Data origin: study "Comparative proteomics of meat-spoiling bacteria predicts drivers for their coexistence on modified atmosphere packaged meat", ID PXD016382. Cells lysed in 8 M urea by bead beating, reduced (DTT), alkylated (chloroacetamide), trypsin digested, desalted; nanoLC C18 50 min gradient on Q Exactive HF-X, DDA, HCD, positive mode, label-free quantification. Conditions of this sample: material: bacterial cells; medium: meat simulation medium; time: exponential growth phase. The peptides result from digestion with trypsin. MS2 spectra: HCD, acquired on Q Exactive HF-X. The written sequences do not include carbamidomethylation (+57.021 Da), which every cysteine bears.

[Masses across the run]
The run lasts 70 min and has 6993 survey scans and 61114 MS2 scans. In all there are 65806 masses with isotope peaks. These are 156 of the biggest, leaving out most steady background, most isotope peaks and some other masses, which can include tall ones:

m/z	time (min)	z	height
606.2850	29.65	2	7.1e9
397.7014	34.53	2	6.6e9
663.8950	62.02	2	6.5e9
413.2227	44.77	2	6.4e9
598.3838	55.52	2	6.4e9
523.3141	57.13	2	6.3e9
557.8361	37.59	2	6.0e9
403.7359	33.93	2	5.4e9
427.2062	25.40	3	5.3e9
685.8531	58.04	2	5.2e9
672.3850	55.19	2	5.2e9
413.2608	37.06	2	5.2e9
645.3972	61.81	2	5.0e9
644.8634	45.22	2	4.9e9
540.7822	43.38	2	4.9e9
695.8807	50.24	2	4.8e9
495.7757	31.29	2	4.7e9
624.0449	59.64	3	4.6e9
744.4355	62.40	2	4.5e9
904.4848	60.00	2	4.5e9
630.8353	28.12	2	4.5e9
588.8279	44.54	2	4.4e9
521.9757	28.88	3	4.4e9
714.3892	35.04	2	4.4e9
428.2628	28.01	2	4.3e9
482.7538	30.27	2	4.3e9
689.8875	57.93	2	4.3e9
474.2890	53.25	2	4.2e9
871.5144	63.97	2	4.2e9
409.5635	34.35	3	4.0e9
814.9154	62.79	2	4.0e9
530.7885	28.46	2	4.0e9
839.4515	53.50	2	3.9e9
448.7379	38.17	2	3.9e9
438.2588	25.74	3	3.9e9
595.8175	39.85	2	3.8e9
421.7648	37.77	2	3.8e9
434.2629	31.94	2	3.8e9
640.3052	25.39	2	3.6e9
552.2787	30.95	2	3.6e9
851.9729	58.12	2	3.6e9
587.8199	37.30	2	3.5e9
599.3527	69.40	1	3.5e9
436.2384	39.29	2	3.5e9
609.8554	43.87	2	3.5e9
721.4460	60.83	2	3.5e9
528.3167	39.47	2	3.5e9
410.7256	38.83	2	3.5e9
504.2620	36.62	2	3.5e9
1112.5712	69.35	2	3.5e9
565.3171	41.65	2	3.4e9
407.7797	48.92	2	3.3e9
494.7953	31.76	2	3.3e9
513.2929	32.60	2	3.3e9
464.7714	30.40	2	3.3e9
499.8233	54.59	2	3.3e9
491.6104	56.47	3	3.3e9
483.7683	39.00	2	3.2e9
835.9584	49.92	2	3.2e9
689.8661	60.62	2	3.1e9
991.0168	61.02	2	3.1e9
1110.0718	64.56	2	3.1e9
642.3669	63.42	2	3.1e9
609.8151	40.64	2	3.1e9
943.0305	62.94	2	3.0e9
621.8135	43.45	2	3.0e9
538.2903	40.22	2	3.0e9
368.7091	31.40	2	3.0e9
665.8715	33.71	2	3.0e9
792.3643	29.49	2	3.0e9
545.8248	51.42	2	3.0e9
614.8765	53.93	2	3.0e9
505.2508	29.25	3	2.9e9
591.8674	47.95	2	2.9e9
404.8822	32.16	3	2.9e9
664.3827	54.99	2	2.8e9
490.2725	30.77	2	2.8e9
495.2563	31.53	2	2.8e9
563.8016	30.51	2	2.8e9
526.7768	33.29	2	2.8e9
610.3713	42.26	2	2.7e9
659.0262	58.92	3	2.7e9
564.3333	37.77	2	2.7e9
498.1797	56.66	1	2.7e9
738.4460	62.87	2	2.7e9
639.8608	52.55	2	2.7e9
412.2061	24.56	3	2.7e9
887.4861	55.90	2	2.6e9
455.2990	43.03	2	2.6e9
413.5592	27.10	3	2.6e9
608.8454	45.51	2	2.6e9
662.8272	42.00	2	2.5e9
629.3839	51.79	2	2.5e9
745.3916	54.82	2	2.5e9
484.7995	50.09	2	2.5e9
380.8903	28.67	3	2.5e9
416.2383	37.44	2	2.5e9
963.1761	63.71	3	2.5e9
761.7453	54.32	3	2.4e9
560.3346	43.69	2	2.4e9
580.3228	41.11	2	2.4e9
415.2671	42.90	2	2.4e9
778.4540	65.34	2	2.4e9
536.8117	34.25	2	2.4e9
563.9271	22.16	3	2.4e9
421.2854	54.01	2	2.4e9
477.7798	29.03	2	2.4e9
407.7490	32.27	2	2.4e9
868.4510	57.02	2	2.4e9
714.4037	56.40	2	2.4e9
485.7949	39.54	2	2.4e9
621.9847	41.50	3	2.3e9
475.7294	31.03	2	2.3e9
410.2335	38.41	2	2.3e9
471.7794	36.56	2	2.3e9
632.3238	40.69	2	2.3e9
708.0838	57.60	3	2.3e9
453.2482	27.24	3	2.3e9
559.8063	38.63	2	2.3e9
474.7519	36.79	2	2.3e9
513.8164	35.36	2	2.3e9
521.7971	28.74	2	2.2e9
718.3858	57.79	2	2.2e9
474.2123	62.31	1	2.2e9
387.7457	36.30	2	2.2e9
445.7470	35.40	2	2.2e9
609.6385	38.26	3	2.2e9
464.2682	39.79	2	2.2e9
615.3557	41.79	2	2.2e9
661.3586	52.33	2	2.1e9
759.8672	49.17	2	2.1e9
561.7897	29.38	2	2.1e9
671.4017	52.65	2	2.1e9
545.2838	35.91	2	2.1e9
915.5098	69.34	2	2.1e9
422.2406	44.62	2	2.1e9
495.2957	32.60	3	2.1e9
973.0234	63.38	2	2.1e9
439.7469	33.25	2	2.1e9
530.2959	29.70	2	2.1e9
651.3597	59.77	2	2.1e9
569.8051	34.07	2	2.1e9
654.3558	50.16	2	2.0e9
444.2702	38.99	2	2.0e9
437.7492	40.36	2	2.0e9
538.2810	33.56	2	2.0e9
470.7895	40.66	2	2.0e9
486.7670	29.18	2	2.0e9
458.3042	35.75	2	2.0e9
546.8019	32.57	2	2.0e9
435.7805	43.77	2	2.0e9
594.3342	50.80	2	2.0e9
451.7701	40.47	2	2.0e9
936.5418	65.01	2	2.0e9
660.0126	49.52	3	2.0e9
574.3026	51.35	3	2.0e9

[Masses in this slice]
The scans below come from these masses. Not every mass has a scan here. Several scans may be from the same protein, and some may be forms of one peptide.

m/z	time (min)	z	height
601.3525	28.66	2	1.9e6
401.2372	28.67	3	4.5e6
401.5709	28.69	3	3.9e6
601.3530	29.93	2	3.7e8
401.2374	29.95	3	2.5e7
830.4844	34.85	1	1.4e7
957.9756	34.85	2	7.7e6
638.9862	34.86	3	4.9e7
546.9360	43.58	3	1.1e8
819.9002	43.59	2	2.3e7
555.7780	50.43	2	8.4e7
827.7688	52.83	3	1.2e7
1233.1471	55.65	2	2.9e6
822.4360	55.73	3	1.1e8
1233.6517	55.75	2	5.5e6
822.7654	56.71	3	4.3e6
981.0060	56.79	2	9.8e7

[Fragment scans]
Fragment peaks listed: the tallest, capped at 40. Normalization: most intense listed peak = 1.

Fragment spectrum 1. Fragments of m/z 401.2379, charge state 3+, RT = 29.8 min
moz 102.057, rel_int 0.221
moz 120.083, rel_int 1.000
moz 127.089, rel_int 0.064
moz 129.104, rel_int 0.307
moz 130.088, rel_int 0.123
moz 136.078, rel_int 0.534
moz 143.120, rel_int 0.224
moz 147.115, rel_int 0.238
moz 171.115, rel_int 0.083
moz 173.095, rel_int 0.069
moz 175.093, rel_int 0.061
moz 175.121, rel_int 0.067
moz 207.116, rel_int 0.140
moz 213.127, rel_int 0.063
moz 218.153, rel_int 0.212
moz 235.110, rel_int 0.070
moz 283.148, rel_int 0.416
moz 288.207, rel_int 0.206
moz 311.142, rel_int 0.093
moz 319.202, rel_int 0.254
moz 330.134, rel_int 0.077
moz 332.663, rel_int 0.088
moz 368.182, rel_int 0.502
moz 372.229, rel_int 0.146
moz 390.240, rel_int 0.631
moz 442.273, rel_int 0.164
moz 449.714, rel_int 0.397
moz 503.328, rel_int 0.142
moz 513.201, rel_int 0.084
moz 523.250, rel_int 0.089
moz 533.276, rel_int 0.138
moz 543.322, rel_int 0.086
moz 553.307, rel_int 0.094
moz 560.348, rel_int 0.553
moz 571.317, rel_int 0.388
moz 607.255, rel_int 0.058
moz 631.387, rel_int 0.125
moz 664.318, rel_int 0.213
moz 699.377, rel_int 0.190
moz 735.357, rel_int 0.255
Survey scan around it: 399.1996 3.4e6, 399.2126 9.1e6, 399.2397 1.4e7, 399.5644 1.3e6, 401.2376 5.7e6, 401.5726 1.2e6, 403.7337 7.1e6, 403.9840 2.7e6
Rank 1: KIAEEAGLATAK
Probability correct: 99%
Source protein: tRNA-specific 2-thiouridylase MnmA (mnmA, A0A5F0N084)
Interpreted peaks:
immonium E	102.06
y1-H2O	129.10
y1-NH3	130.09
y1	147.12
b4-NH3(2+)	213.13
y2	218.15
y3	319.20
internal AEE	330.13
y4-H2O	372.23
y4	390.24
b4	442.27
y5	503.33
y6-NH3	543.32
b5-H2O	553.31
y6	560.35
b5	571.32
y7	631.39
b7	699.38

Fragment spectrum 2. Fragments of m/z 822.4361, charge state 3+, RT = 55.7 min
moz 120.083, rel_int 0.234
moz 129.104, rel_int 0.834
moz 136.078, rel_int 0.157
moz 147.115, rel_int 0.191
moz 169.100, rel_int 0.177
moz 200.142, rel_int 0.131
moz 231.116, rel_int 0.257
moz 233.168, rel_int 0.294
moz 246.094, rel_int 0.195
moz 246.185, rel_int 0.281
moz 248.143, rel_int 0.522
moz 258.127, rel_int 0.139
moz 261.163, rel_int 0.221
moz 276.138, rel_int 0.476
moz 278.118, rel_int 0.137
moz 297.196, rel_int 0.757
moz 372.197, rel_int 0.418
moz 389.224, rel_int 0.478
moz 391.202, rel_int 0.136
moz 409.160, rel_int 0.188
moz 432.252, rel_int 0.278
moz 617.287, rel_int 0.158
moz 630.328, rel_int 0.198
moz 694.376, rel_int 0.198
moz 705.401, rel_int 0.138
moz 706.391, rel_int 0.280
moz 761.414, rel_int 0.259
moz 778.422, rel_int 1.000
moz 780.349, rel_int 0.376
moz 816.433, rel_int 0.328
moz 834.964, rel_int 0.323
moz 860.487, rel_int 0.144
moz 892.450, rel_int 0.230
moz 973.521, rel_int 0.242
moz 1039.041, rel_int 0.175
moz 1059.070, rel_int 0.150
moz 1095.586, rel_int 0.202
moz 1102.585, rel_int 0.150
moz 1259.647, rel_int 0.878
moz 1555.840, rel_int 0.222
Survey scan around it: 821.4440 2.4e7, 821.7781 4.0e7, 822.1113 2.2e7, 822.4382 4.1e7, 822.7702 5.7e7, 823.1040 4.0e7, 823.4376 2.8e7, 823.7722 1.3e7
Rank 1: QFLMNYLPAKPGNMVTIDGEVK
Probability correct: 99%
Source protein: tRNA-specific 2-thiouridylase MnmA (mnmA, A0A5F0N084)
Interpreted peaks:
immonium F	120.08
y1-H2O	129.10
immonium Y	136.08
y1	147.12
internal PA	169.10
internal AK	200.14
internal FL-CO	233.17
internal MN	246.09
y2	246.19
a2	248.14
b2-H2O	258.13
internal FL	261.16
b2	276.14
internal NY	278.12
internal PAK	297.20
b3-NH3	372.20
b3	389.22
internal NYL	391.20
internal MNY	409.16
y4	432.25
b5-NH3	617.29
y12(2+)	630.33
y13(2+)	694.38
y7	761.41
y15(2+)	778.42
b6-NH3	780.35
precursor-H2O(3+)	816.43
y16(2+)	834.96
y8	860.49
b7-H2O	892.45
y18(2+)	973.52
y19(2+)	1039.04
y20(2+)	1095.59
y12	1259.65
y15	1555.84

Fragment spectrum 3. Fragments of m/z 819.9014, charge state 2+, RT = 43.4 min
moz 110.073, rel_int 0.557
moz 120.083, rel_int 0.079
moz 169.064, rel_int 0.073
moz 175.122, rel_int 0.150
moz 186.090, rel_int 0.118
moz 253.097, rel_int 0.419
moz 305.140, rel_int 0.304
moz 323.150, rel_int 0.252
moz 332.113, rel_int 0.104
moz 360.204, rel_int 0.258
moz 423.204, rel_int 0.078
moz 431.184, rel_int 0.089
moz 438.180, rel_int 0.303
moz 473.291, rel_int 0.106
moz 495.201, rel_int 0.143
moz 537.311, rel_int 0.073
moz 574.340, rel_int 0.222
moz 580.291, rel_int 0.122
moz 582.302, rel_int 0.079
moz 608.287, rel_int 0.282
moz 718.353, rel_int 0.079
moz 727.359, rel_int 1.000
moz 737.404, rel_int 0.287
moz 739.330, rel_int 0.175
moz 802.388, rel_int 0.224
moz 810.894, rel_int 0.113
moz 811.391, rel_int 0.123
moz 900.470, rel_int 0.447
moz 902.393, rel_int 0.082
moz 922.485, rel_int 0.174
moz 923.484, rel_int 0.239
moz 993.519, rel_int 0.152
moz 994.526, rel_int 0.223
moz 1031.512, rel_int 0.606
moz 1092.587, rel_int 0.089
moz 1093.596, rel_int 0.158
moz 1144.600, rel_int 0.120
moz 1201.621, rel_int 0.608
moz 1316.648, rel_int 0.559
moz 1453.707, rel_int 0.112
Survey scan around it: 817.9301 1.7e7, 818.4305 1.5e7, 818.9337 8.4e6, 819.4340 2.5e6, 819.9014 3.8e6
Rank 1: GQHDGLMYYTIGQR
Probability correct: 99%
Source protein: tRNA-specific 2-thiouridylase MnmA (mnmA, A0A5F0N084)
Interpreted peaks:
immonium H	110.07
b2-NH3	169.06
y1	175.12
b2	186.09
internal HD	253.10
b3-H2O	305.14
b3	323.15
y3	360.20
internal HDGL	423.20
b4	438.18
y4	473.29
b5	495.20
y5	574.34
a6	580.29
b6	608.29
y12-H2O(2+)	718.35
y12(2+)	727.36
y6	737.40
b7	739.33
precursor-H2O(2+)	810.89
precursor-NH3(2+)	811.39
y7	900.47
b8	902.39
y8	1031.51
y9	1144.60
y10	1201.62
y11	1316.65
y12	1453.71

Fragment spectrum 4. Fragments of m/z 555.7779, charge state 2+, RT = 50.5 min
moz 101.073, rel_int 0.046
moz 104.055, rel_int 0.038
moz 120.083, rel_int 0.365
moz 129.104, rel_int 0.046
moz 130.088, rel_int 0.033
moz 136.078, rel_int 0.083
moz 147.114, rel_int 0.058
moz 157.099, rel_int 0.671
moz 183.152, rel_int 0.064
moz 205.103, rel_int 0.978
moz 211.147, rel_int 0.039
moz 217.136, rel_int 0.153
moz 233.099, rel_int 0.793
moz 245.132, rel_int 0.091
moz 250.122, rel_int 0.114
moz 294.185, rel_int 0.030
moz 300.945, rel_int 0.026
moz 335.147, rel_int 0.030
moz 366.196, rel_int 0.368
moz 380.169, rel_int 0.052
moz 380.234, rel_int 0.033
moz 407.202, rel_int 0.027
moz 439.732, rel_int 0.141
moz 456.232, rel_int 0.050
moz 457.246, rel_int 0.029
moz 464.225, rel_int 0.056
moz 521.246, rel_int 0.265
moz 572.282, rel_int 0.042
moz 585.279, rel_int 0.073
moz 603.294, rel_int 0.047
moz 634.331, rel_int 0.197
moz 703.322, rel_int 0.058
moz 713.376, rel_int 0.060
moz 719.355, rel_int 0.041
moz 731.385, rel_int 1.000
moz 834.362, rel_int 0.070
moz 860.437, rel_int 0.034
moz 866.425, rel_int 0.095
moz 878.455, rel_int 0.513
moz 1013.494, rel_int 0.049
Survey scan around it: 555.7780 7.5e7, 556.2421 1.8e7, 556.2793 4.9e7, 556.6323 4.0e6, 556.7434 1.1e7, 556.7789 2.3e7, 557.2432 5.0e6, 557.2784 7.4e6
Rank 1: TMFPLGGMEK
Probability correct: 99%
Source protein: tRNA-specific 2-thiouridylase MnmA (mnmA, A0A5F0N084)
Interpreted peaks:
immonium M	104.06
immonium F	120.08
y1-H2O	129.10
y1-NH3	130.09
y1	147.11
internal PL-CO	183.15
a2	205.10
internal PL	211.15
internal FP-CO	217.14
b2	233.10
internal FP	245.13
y7(2+)	366.20
b3	380.17
y3	407.20
y8(2+)	439.73
internal PLGGM	456.23
y4	464.23
y5	521.25
internal PLGGME	585.28
y6	634.33
y7-H2O	713.38
y7	731.39
y8-H2O	860.44
y8	878.46

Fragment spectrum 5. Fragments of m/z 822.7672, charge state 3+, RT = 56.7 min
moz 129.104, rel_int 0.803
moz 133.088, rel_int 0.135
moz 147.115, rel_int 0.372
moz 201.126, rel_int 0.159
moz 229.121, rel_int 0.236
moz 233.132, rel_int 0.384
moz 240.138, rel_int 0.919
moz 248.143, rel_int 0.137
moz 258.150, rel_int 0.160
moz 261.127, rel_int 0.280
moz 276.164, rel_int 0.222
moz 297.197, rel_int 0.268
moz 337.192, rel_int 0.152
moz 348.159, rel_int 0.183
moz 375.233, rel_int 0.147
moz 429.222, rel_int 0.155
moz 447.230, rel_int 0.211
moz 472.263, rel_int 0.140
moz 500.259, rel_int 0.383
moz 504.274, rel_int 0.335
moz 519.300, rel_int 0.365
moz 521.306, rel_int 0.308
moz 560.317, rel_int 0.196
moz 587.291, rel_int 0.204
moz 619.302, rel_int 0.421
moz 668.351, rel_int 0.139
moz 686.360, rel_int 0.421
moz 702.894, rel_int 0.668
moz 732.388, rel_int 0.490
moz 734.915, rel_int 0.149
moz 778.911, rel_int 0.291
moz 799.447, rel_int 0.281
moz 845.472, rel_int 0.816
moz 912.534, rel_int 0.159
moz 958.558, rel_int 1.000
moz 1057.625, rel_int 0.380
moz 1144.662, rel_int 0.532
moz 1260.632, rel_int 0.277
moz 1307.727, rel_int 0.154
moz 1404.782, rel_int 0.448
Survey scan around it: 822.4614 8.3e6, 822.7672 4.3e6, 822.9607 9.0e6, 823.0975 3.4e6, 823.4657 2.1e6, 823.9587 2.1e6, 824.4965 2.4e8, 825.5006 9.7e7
Rank 1: unassigned

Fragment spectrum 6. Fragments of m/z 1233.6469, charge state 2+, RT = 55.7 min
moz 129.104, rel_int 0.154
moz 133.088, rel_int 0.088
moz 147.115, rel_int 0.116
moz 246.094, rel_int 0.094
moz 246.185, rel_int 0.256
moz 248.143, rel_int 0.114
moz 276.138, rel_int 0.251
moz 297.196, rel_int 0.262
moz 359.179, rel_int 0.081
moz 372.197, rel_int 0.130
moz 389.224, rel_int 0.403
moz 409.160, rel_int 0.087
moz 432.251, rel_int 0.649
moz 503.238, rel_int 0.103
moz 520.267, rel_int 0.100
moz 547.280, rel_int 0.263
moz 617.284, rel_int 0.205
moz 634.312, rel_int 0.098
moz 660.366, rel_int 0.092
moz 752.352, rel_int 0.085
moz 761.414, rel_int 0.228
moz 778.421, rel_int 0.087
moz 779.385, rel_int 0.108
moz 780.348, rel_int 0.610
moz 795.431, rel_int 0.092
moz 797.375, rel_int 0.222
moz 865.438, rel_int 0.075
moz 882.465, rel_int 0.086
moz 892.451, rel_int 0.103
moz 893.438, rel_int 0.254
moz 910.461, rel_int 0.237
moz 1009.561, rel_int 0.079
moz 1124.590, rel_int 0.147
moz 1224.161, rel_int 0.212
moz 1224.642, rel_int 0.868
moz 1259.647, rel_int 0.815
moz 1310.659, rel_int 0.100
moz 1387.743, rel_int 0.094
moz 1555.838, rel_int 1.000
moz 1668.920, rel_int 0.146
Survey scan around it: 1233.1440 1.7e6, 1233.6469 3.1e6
Rank 1: QFLMNYLPAKPGNMVTIDGEVK picked at isotope +1
Probability correct: 99%
Source protein: tRNA-specific 2-thiouridylase MnmA (mnmA, A0A5F0N084)
Interpreted peaks:
y1-H2O	129.10
y1	147.12
internal MN	246.09
y2	246.19
a2	248.14
b2	276.14
internal PAK	297.20
internal LMN	359.18
b3-NH3	372.20
b3	389.22
internal MNY	409.16
y4	432.25
b4-NH3	503.24
b4	520.27
y5	547.28
b5-NH3	617.28
b5	634.31
y6	660.37
y7	761.41
y15(2+)	778.42
b6-NH3	780.35
b6	797.38
a7	882.47
b7-H2O	892.45
b7-NH3	893.44
b7	910.46
precursor-NH3(2+)	1224.64
y12	1259.65
y13	1387.74
y15	1555.84
y16	1668.92

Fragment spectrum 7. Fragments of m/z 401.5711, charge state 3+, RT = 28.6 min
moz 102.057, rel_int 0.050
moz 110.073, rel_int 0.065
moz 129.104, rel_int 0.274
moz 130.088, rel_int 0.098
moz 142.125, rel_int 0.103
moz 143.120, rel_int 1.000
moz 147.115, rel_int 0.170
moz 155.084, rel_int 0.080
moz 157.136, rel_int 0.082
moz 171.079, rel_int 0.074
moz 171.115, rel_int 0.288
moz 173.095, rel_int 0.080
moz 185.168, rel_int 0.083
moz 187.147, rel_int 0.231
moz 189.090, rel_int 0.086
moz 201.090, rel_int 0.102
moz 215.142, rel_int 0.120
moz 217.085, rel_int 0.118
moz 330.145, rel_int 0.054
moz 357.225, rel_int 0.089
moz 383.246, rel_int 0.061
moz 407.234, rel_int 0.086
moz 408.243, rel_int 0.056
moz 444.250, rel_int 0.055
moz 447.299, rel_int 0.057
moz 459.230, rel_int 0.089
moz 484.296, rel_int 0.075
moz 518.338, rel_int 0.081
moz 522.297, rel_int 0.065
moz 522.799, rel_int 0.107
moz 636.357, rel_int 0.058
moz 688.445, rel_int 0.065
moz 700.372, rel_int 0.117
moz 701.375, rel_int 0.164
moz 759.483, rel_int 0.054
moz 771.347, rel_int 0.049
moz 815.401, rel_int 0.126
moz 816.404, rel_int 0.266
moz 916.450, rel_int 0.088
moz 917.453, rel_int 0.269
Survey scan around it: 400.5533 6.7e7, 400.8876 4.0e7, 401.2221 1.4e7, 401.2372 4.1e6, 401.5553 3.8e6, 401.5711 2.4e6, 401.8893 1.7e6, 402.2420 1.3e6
Rank 1: IAEEAGLATAKK picked at isotope +1
Probability correct: 90%
Source protein: tRNA-specific 2-thiouridylase MnmA (mnmA, A0A5F0N084)
Interpreted peaks:
immonium E	102.06
y1-H2O	129.10
y1-NH3	130.09
y1	147.12
a2	157.14
y4	447.30
y5	518.34
y7	688.45
y8	759.48

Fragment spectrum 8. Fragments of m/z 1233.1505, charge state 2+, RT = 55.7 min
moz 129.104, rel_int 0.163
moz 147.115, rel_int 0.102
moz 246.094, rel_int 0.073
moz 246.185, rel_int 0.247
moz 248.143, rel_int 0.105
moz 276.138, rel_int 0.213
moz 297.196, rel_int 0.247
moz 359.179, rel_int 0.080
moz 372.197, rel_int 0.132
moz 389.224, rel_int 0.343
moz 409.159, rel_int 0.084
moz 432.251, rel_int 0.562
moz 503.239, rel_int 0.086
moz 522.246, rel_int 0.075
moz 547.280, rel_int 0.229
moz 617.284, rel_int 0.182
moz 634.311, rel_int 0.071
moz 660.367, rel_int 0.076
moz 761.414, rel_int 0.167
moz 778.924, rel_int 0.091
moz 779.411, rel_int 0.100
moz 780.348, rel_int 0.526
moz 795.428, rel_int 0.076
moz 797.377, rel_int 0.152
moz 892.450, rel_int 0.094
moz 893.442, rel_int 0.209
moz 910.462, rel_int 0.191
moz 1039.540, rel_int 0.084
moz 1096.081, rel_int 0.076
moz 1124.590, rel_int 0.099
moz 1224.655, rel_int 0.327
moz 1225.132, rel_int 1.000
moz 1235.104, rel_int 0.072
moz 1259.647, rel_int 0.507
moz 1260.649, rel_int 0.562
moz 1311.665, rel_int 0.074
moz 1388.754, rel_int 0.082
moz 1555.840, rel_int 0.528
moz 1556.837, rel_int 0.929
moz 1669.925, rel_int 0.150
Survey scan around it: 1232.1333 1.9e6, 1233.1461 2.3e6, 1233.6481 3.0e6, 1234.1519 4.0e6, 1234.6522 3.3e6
Same neutral mass as scan 2, in a different charge state and at about the same time. Recurring here: scan 2's b2, b3, y1, y2, y4, y7, y12 and y15.
Rank 1: QFLMNYLPAKPGNMVTIDGEVK
Probability correct: 99%
Source protein: tRNA-specific 2-thiouridylase MnmA (mnmA, A0A5F0N084)
Interpreted peaks:
y1-H2O	129.10
y1	147.12
internal MN	246.09
y2	246.19
a2	248.14
b2	276.14
internal PAK	297.20
internal LMN	359.18
b3-NH3	372.20
b3	389.22
internal MNY	409.16
y4	432.25
b4-NH3	503.24
internal LMNY	522.25
y5	547.28
b5-NH3	617.28
b5	634.31
y6	660.37
y7	761.41
b6-NH3	780.35
b6	797.38
b7-H2O	892.45
b7-NH3	893.44
b7	910.46
y12	1259.65
y12 M+1	1260.65
y15	1555.84
y15 M+1	1556.84

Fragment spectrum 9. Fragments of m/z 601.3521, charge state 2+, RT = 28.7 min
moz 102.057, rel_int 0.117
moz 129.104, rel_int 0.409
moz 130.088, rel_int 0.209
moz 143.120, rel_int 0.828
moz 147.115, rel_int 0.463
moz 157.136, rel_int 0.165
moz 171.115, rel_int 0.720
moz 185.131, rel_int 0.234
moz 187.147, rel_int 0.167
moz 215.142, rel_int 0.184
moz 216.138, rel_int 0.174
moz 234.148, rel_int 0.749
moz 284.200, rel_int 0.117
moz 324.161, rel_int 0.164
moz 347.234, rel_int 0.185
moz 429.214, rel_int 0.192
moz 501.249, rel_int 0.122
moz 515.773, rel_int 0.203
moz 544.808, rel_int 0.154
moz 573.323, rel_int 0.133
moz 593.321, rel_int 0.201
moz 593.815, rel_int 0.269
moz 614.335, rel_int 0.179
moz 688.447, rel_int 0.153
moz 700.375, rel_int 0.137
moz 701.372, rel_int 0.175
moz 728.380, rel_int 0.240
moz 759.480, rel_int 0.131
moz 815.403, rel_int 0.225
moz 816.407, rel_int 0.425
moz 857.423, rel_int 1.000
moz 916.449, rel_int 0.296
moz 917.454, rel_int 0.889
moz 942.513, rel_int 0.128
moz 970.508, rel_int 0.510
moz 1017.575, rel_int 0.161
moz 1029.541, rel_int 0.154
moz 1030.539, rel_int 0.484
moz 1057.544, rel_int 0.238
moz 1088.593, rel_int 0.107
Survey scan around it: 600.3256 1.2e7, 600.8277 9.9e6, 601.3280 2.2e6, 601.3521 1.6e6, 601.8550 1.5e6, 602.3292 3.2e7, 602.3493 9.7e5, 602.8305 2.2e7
Rank 1: IAEEAGLATAKK
Probability correct: 90%
Source protein: tRNA-specific 2-thiouridylase MnmA (mnmA, A0A5F0N084)
Interpreted peaks:
immonium E	102.06
y1-H2O	129.10
y1-NH3	130.09
y1	147.12
a2	157.14
b2	185.13
y11(2+)	544.81
y7	688.45
y8	759.48
y10	1017.58
Apparently also in the isolation window: NRTELNEISK, 2+, precursor 602.33. Ions: y2 234.15, y3 347.23, b4 501.25, b5 614.34, b6 728.38, b7 857.42, b8 970.51, b9 1057.54

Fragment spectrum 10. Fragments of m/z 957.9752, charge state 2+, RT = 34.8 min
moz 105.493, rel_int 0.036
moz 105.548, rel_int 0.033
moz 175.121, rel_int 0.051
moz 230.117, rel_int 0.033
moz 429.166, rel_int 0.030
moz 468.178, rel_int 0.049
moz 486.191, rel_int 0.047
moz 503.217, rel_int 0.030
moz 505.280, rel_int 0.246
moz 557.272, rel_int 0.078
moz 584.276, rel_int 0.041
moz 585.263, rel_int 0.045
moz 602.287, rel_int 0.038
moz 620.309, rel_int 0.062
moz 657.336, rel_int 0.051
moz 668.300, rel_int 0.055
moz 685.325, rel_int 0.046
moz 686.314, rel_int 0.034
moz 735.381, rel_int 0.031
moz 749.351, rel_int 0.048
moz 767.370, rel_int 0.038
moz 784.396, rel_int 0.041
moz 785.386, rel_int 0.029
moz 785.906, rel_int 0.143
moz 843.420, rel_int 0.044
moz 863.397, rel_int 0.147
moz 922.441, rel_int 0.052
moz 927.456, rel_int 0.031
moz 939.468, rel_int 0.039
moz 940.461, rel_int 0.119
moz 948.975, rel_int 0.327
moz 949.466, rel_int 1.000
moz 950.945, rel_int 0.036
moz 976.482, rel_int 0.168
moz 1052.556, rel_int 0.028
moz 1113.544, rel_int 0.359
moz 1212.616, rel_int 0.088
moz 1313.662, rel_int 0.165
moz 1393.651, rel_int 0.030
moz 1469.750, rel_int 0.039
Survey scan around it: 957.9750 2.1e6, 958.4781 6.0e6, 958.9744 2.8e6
Rank 1: QTDTGVTVHLNEDGTTAR
Probability correct: 99%
Source protein: tRNA-specific 2-thiouridylase MnmA (mnmA, A0A5F0N084)
Interpreted peaks:
y1	175.12
b2	230.12
b4-NH3	429.17
b5-NH3	486.19
b5	503.22
y5	505.28
y10(2+)	557.27
b6-H2O	584.28
b6-NH3	585.26
b6	602.29
y6	620.31
y12(2+)	657.34
b7-H2O	685.33
b7-NH3	686.31
y14(2+)	735.38
y7	749.35
b8-H2O	784.40
b8-NH3	785.39
y15(2+)	785.91
y16(2+)	843.42
y8	863.40
b9-NH3	922.44
b9	939.47
precursor-H2O(2+)	948.98
precursor-NH3(2+)	949.47
y9	976.48
b10	1052.56
y10	1113.54
y11	1212.62
y12	1313.66
b13-NH3	1393.65
y14	1469.75

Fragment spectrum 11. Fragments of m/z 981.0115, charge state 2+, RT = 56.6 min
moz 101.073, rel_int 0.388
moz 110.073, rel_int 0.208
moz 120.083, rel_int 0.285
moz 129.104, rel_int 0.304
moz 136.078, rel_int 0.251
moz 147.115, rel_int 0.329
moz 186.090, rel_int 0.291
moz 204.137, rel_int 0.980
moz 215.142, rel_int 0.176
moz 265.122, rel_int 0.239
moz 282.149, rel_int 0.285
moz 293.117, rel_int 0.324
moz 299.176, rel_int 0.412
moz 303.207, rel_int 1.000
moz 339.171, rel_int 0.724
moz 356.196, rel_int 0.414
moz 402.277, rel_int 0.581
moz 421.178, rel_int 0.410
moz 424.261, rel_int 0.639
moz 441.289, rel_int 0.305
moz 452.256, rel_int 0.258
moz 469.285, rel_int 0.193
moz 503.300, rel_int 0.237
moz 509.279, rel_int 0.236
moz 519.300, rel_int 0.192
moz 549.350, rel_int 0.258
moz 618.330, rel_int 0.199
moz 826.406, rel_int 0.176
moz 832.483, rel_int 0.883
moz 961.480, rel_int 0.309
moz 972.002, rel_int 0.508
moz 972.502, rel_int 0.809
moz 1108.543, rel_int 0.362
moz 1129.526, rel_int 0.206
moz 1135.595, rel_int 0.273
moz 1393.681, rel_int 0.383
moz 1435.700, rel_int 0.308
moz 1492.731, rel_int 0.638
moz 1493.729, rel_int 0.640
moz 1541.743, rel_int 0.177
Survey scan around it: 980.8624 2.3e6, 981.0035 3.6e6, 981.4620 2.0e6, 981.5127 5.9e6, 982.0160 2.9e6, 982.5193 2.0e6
Rank 1: QGLGIGGGGESSEPWFVVGK
Probability correct: 90%
Source protein: tRNA-specific 2-thiouridylase MnmA (mnmA, A0A5F0N084)
Interpreted peaks:
a1	101.07
immonium F	120.08
y1-H2O	129.10
y1	147.12
b2	186.09
y2	204.14
b3-NH3	282.15
b3	299.18
y3	303.21
b4-NH3	339.17
b4	356.20
y4	402.28
a5	441.29
b5-NH3	452.26
b5	469.29
b6-NH3	509.28
y5	549.35
y7	832.48
precursor-H2O(2+)	972.00
precursor-H2O(2+) M+1	972.50
b13	1129.53
y10	1135.60
y14	1435.70
y15	1492.73
y15 M+1	1493.73

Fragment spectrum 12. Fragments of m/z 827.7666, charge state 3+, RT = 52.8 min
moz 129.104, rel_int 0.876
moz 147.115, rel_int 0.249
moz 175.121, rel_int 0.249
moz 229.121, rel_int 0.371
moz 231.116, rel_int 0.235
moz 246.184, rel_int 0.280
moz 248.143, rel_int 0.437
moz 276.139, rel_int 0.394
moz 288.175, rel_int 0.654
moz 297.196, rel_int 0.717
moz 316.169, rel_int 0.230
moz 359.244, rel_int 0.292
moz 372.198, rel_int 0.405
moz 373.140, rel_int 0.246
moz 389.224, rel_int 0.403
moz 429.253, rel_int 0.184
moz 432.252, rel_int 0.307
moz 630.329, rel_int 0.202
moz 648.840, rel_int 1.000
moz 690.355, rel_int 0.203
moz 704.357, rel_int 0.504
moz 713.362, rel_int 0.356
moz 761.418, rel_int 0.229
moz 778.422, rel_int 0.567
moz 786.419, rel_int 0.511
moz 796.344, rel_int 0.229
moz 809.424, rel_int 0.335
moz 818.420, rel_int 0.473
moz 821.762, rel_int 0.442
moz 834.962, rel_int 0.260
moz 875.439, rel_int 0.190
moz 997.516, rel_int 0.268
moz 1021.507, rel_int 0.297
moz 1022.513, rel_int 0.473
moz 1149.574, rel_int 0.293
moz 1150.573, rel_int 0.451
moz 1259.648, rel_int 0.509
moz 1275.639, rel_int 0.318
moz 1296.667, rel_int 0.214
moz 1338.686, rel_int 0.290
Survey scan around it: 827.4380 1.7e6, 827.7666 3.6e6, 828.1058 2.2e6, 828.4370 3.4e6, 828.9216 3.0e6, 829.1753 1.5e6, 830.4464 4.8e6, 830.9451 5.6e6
Relative to scan 2, the neutral mass is about 15.99 Da heavier. The peaks in common include scan 2's y1, y2, y4, y7, y12, y12(2+), y15(2+) and y16(2+).
Rank 1: QFLM[Oxidation]NYLPAKPGNMVTIDGEVK
Probability correct: 90%
Source protein: tRNA-specific 2-thiouridylase MnmA (mnmA, A0A5F0N084)
Interpreted peaks:
y1-H2O	129.10
y1	147.12
y2	246.18
a2	248.14
b2	276.14
internal PAK	297.20
b3-NH3	372.20
b3	389.22
y4	432.25
y12(2+)	630.33
y7	761.42
y15(2+)	778.42
b6-NH3	796.34
precursor-H2O(3+)	821.76
y16(2+)	834.96
y12	1259.65

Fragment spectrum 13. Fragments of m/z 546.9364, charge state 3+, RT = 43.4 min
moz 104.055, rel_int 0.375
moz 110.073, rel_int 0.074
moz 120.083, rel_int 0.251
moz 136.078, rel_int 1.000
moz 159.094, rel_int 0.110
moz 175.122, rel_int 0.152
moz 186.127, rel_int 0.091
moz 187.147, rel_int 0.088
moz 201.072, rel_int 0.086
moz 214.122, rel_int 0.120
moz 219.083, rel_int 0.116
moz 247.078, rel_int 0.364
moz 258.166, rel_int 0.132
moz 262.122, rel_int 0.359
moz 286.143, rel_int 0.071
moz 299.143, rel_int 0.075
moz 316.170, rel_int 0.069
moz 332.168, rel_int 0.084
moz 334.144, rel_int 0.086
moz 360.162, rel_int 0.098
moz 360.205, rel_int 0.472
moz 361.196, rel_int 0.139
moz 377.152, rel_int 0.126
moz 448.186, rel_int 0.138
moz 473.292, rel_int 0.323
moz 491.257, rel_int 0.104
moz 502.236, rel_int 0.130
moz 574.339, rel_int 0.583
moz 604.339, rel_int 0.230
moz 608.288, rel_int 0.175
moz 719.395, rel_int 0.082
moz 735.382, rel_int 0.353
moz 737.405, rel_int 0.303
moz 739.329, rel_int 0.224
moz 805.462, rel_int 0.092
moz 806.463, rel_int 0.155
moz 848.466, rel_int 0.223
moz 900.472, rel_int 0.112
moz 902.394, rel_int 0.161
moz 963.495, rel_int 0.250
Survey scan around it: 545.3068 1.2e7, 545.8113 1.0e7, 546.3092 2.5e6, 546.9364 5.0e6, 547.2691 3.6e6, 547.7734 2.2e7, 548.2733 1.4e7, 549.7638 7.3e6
The same neutral mass as scan 3, at another charge and at about the same time. The peaks in common include that scan's b7, b8, y1, y3, y4, y5, y6 and y7.
Rank 1: GQHDGLMYYTIGQR
Probability correct: 99%
Source protein: tRNA-specific 2-thiouridylase MnmA (mnmA, A0A5F0N084)
Interpreted peaks:
immonium M	104.06
immonium H	110.07
immonium Y	136.08
y1	175.12
internal DGL	286.14
y3	360.21
y4	473.29
y5	574.34
b6	608.29
y6-H2O	719.40
y6	737.41
b7	739.33
y7	900.47
b8	902.39
Apparently also in the isolation window: MDIMLNTEK, 2+, precursor 547.77. Ions: b2 247.08, b3 360.16, y4 491.26, y5 604.34, y6 735.38, y7 848.47, y8 963.50

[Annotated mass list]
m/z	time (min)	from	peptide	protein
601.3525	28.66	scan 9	IAEEAGLATAKK	mnmA
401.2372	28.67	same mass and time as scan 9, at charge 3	IAEEAGLATAKK	mnmA
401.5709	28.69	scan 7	IAEEAGLATAKK picked at isotope +1	mnmA
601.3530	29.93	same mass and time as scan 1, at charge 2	KIAEEAGLATAK	mnmA
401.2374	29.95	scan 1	KIAEEAGLATAK	mnmA
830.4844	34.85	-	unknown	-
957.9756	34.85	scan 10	QTDTGVTVHLNEDGTTAR	mnmA
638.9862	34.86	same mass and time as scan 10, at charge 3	QTDTGVTVHLNEDGTTAR	mnmA
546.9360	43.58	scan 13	GQHDGLMYYTIGQR	mnmA
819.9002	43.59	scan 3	GQHDGLMYYTIGQR	mnmA
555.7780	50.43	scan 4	TMFPLGGMEK	mnmA
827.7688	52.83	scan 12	QFLM[Oxidation]NYLPAKPGNMVTIDGEVK	mnmA
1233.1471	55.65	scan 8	QFLMNYLPAKPGNMVTIDGEVK	mnmA
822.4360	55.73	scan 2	QFLMNYLPAKPGNMVTIDGEVK	mnmA
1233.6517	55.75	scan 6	QFLMNYLPAKPGNMVTIDGEVK picked at isotope +1	mnmA
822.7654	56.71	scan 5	unknown	-
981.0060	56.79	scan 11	QGLGIGGGGESSEPWFVVGK	mnmA

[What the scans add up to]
- Scans 1, 2, 3, 4, 6, 7, 8, 9, 10, 11, 12 and 13: 7 peptides of tRNA-specific 2-thiouridylase MnmA (mnmA, A0A5F0N084). These scans cover residues 171-180, 185-197, 213-268 and 318-335 of its 378 residues.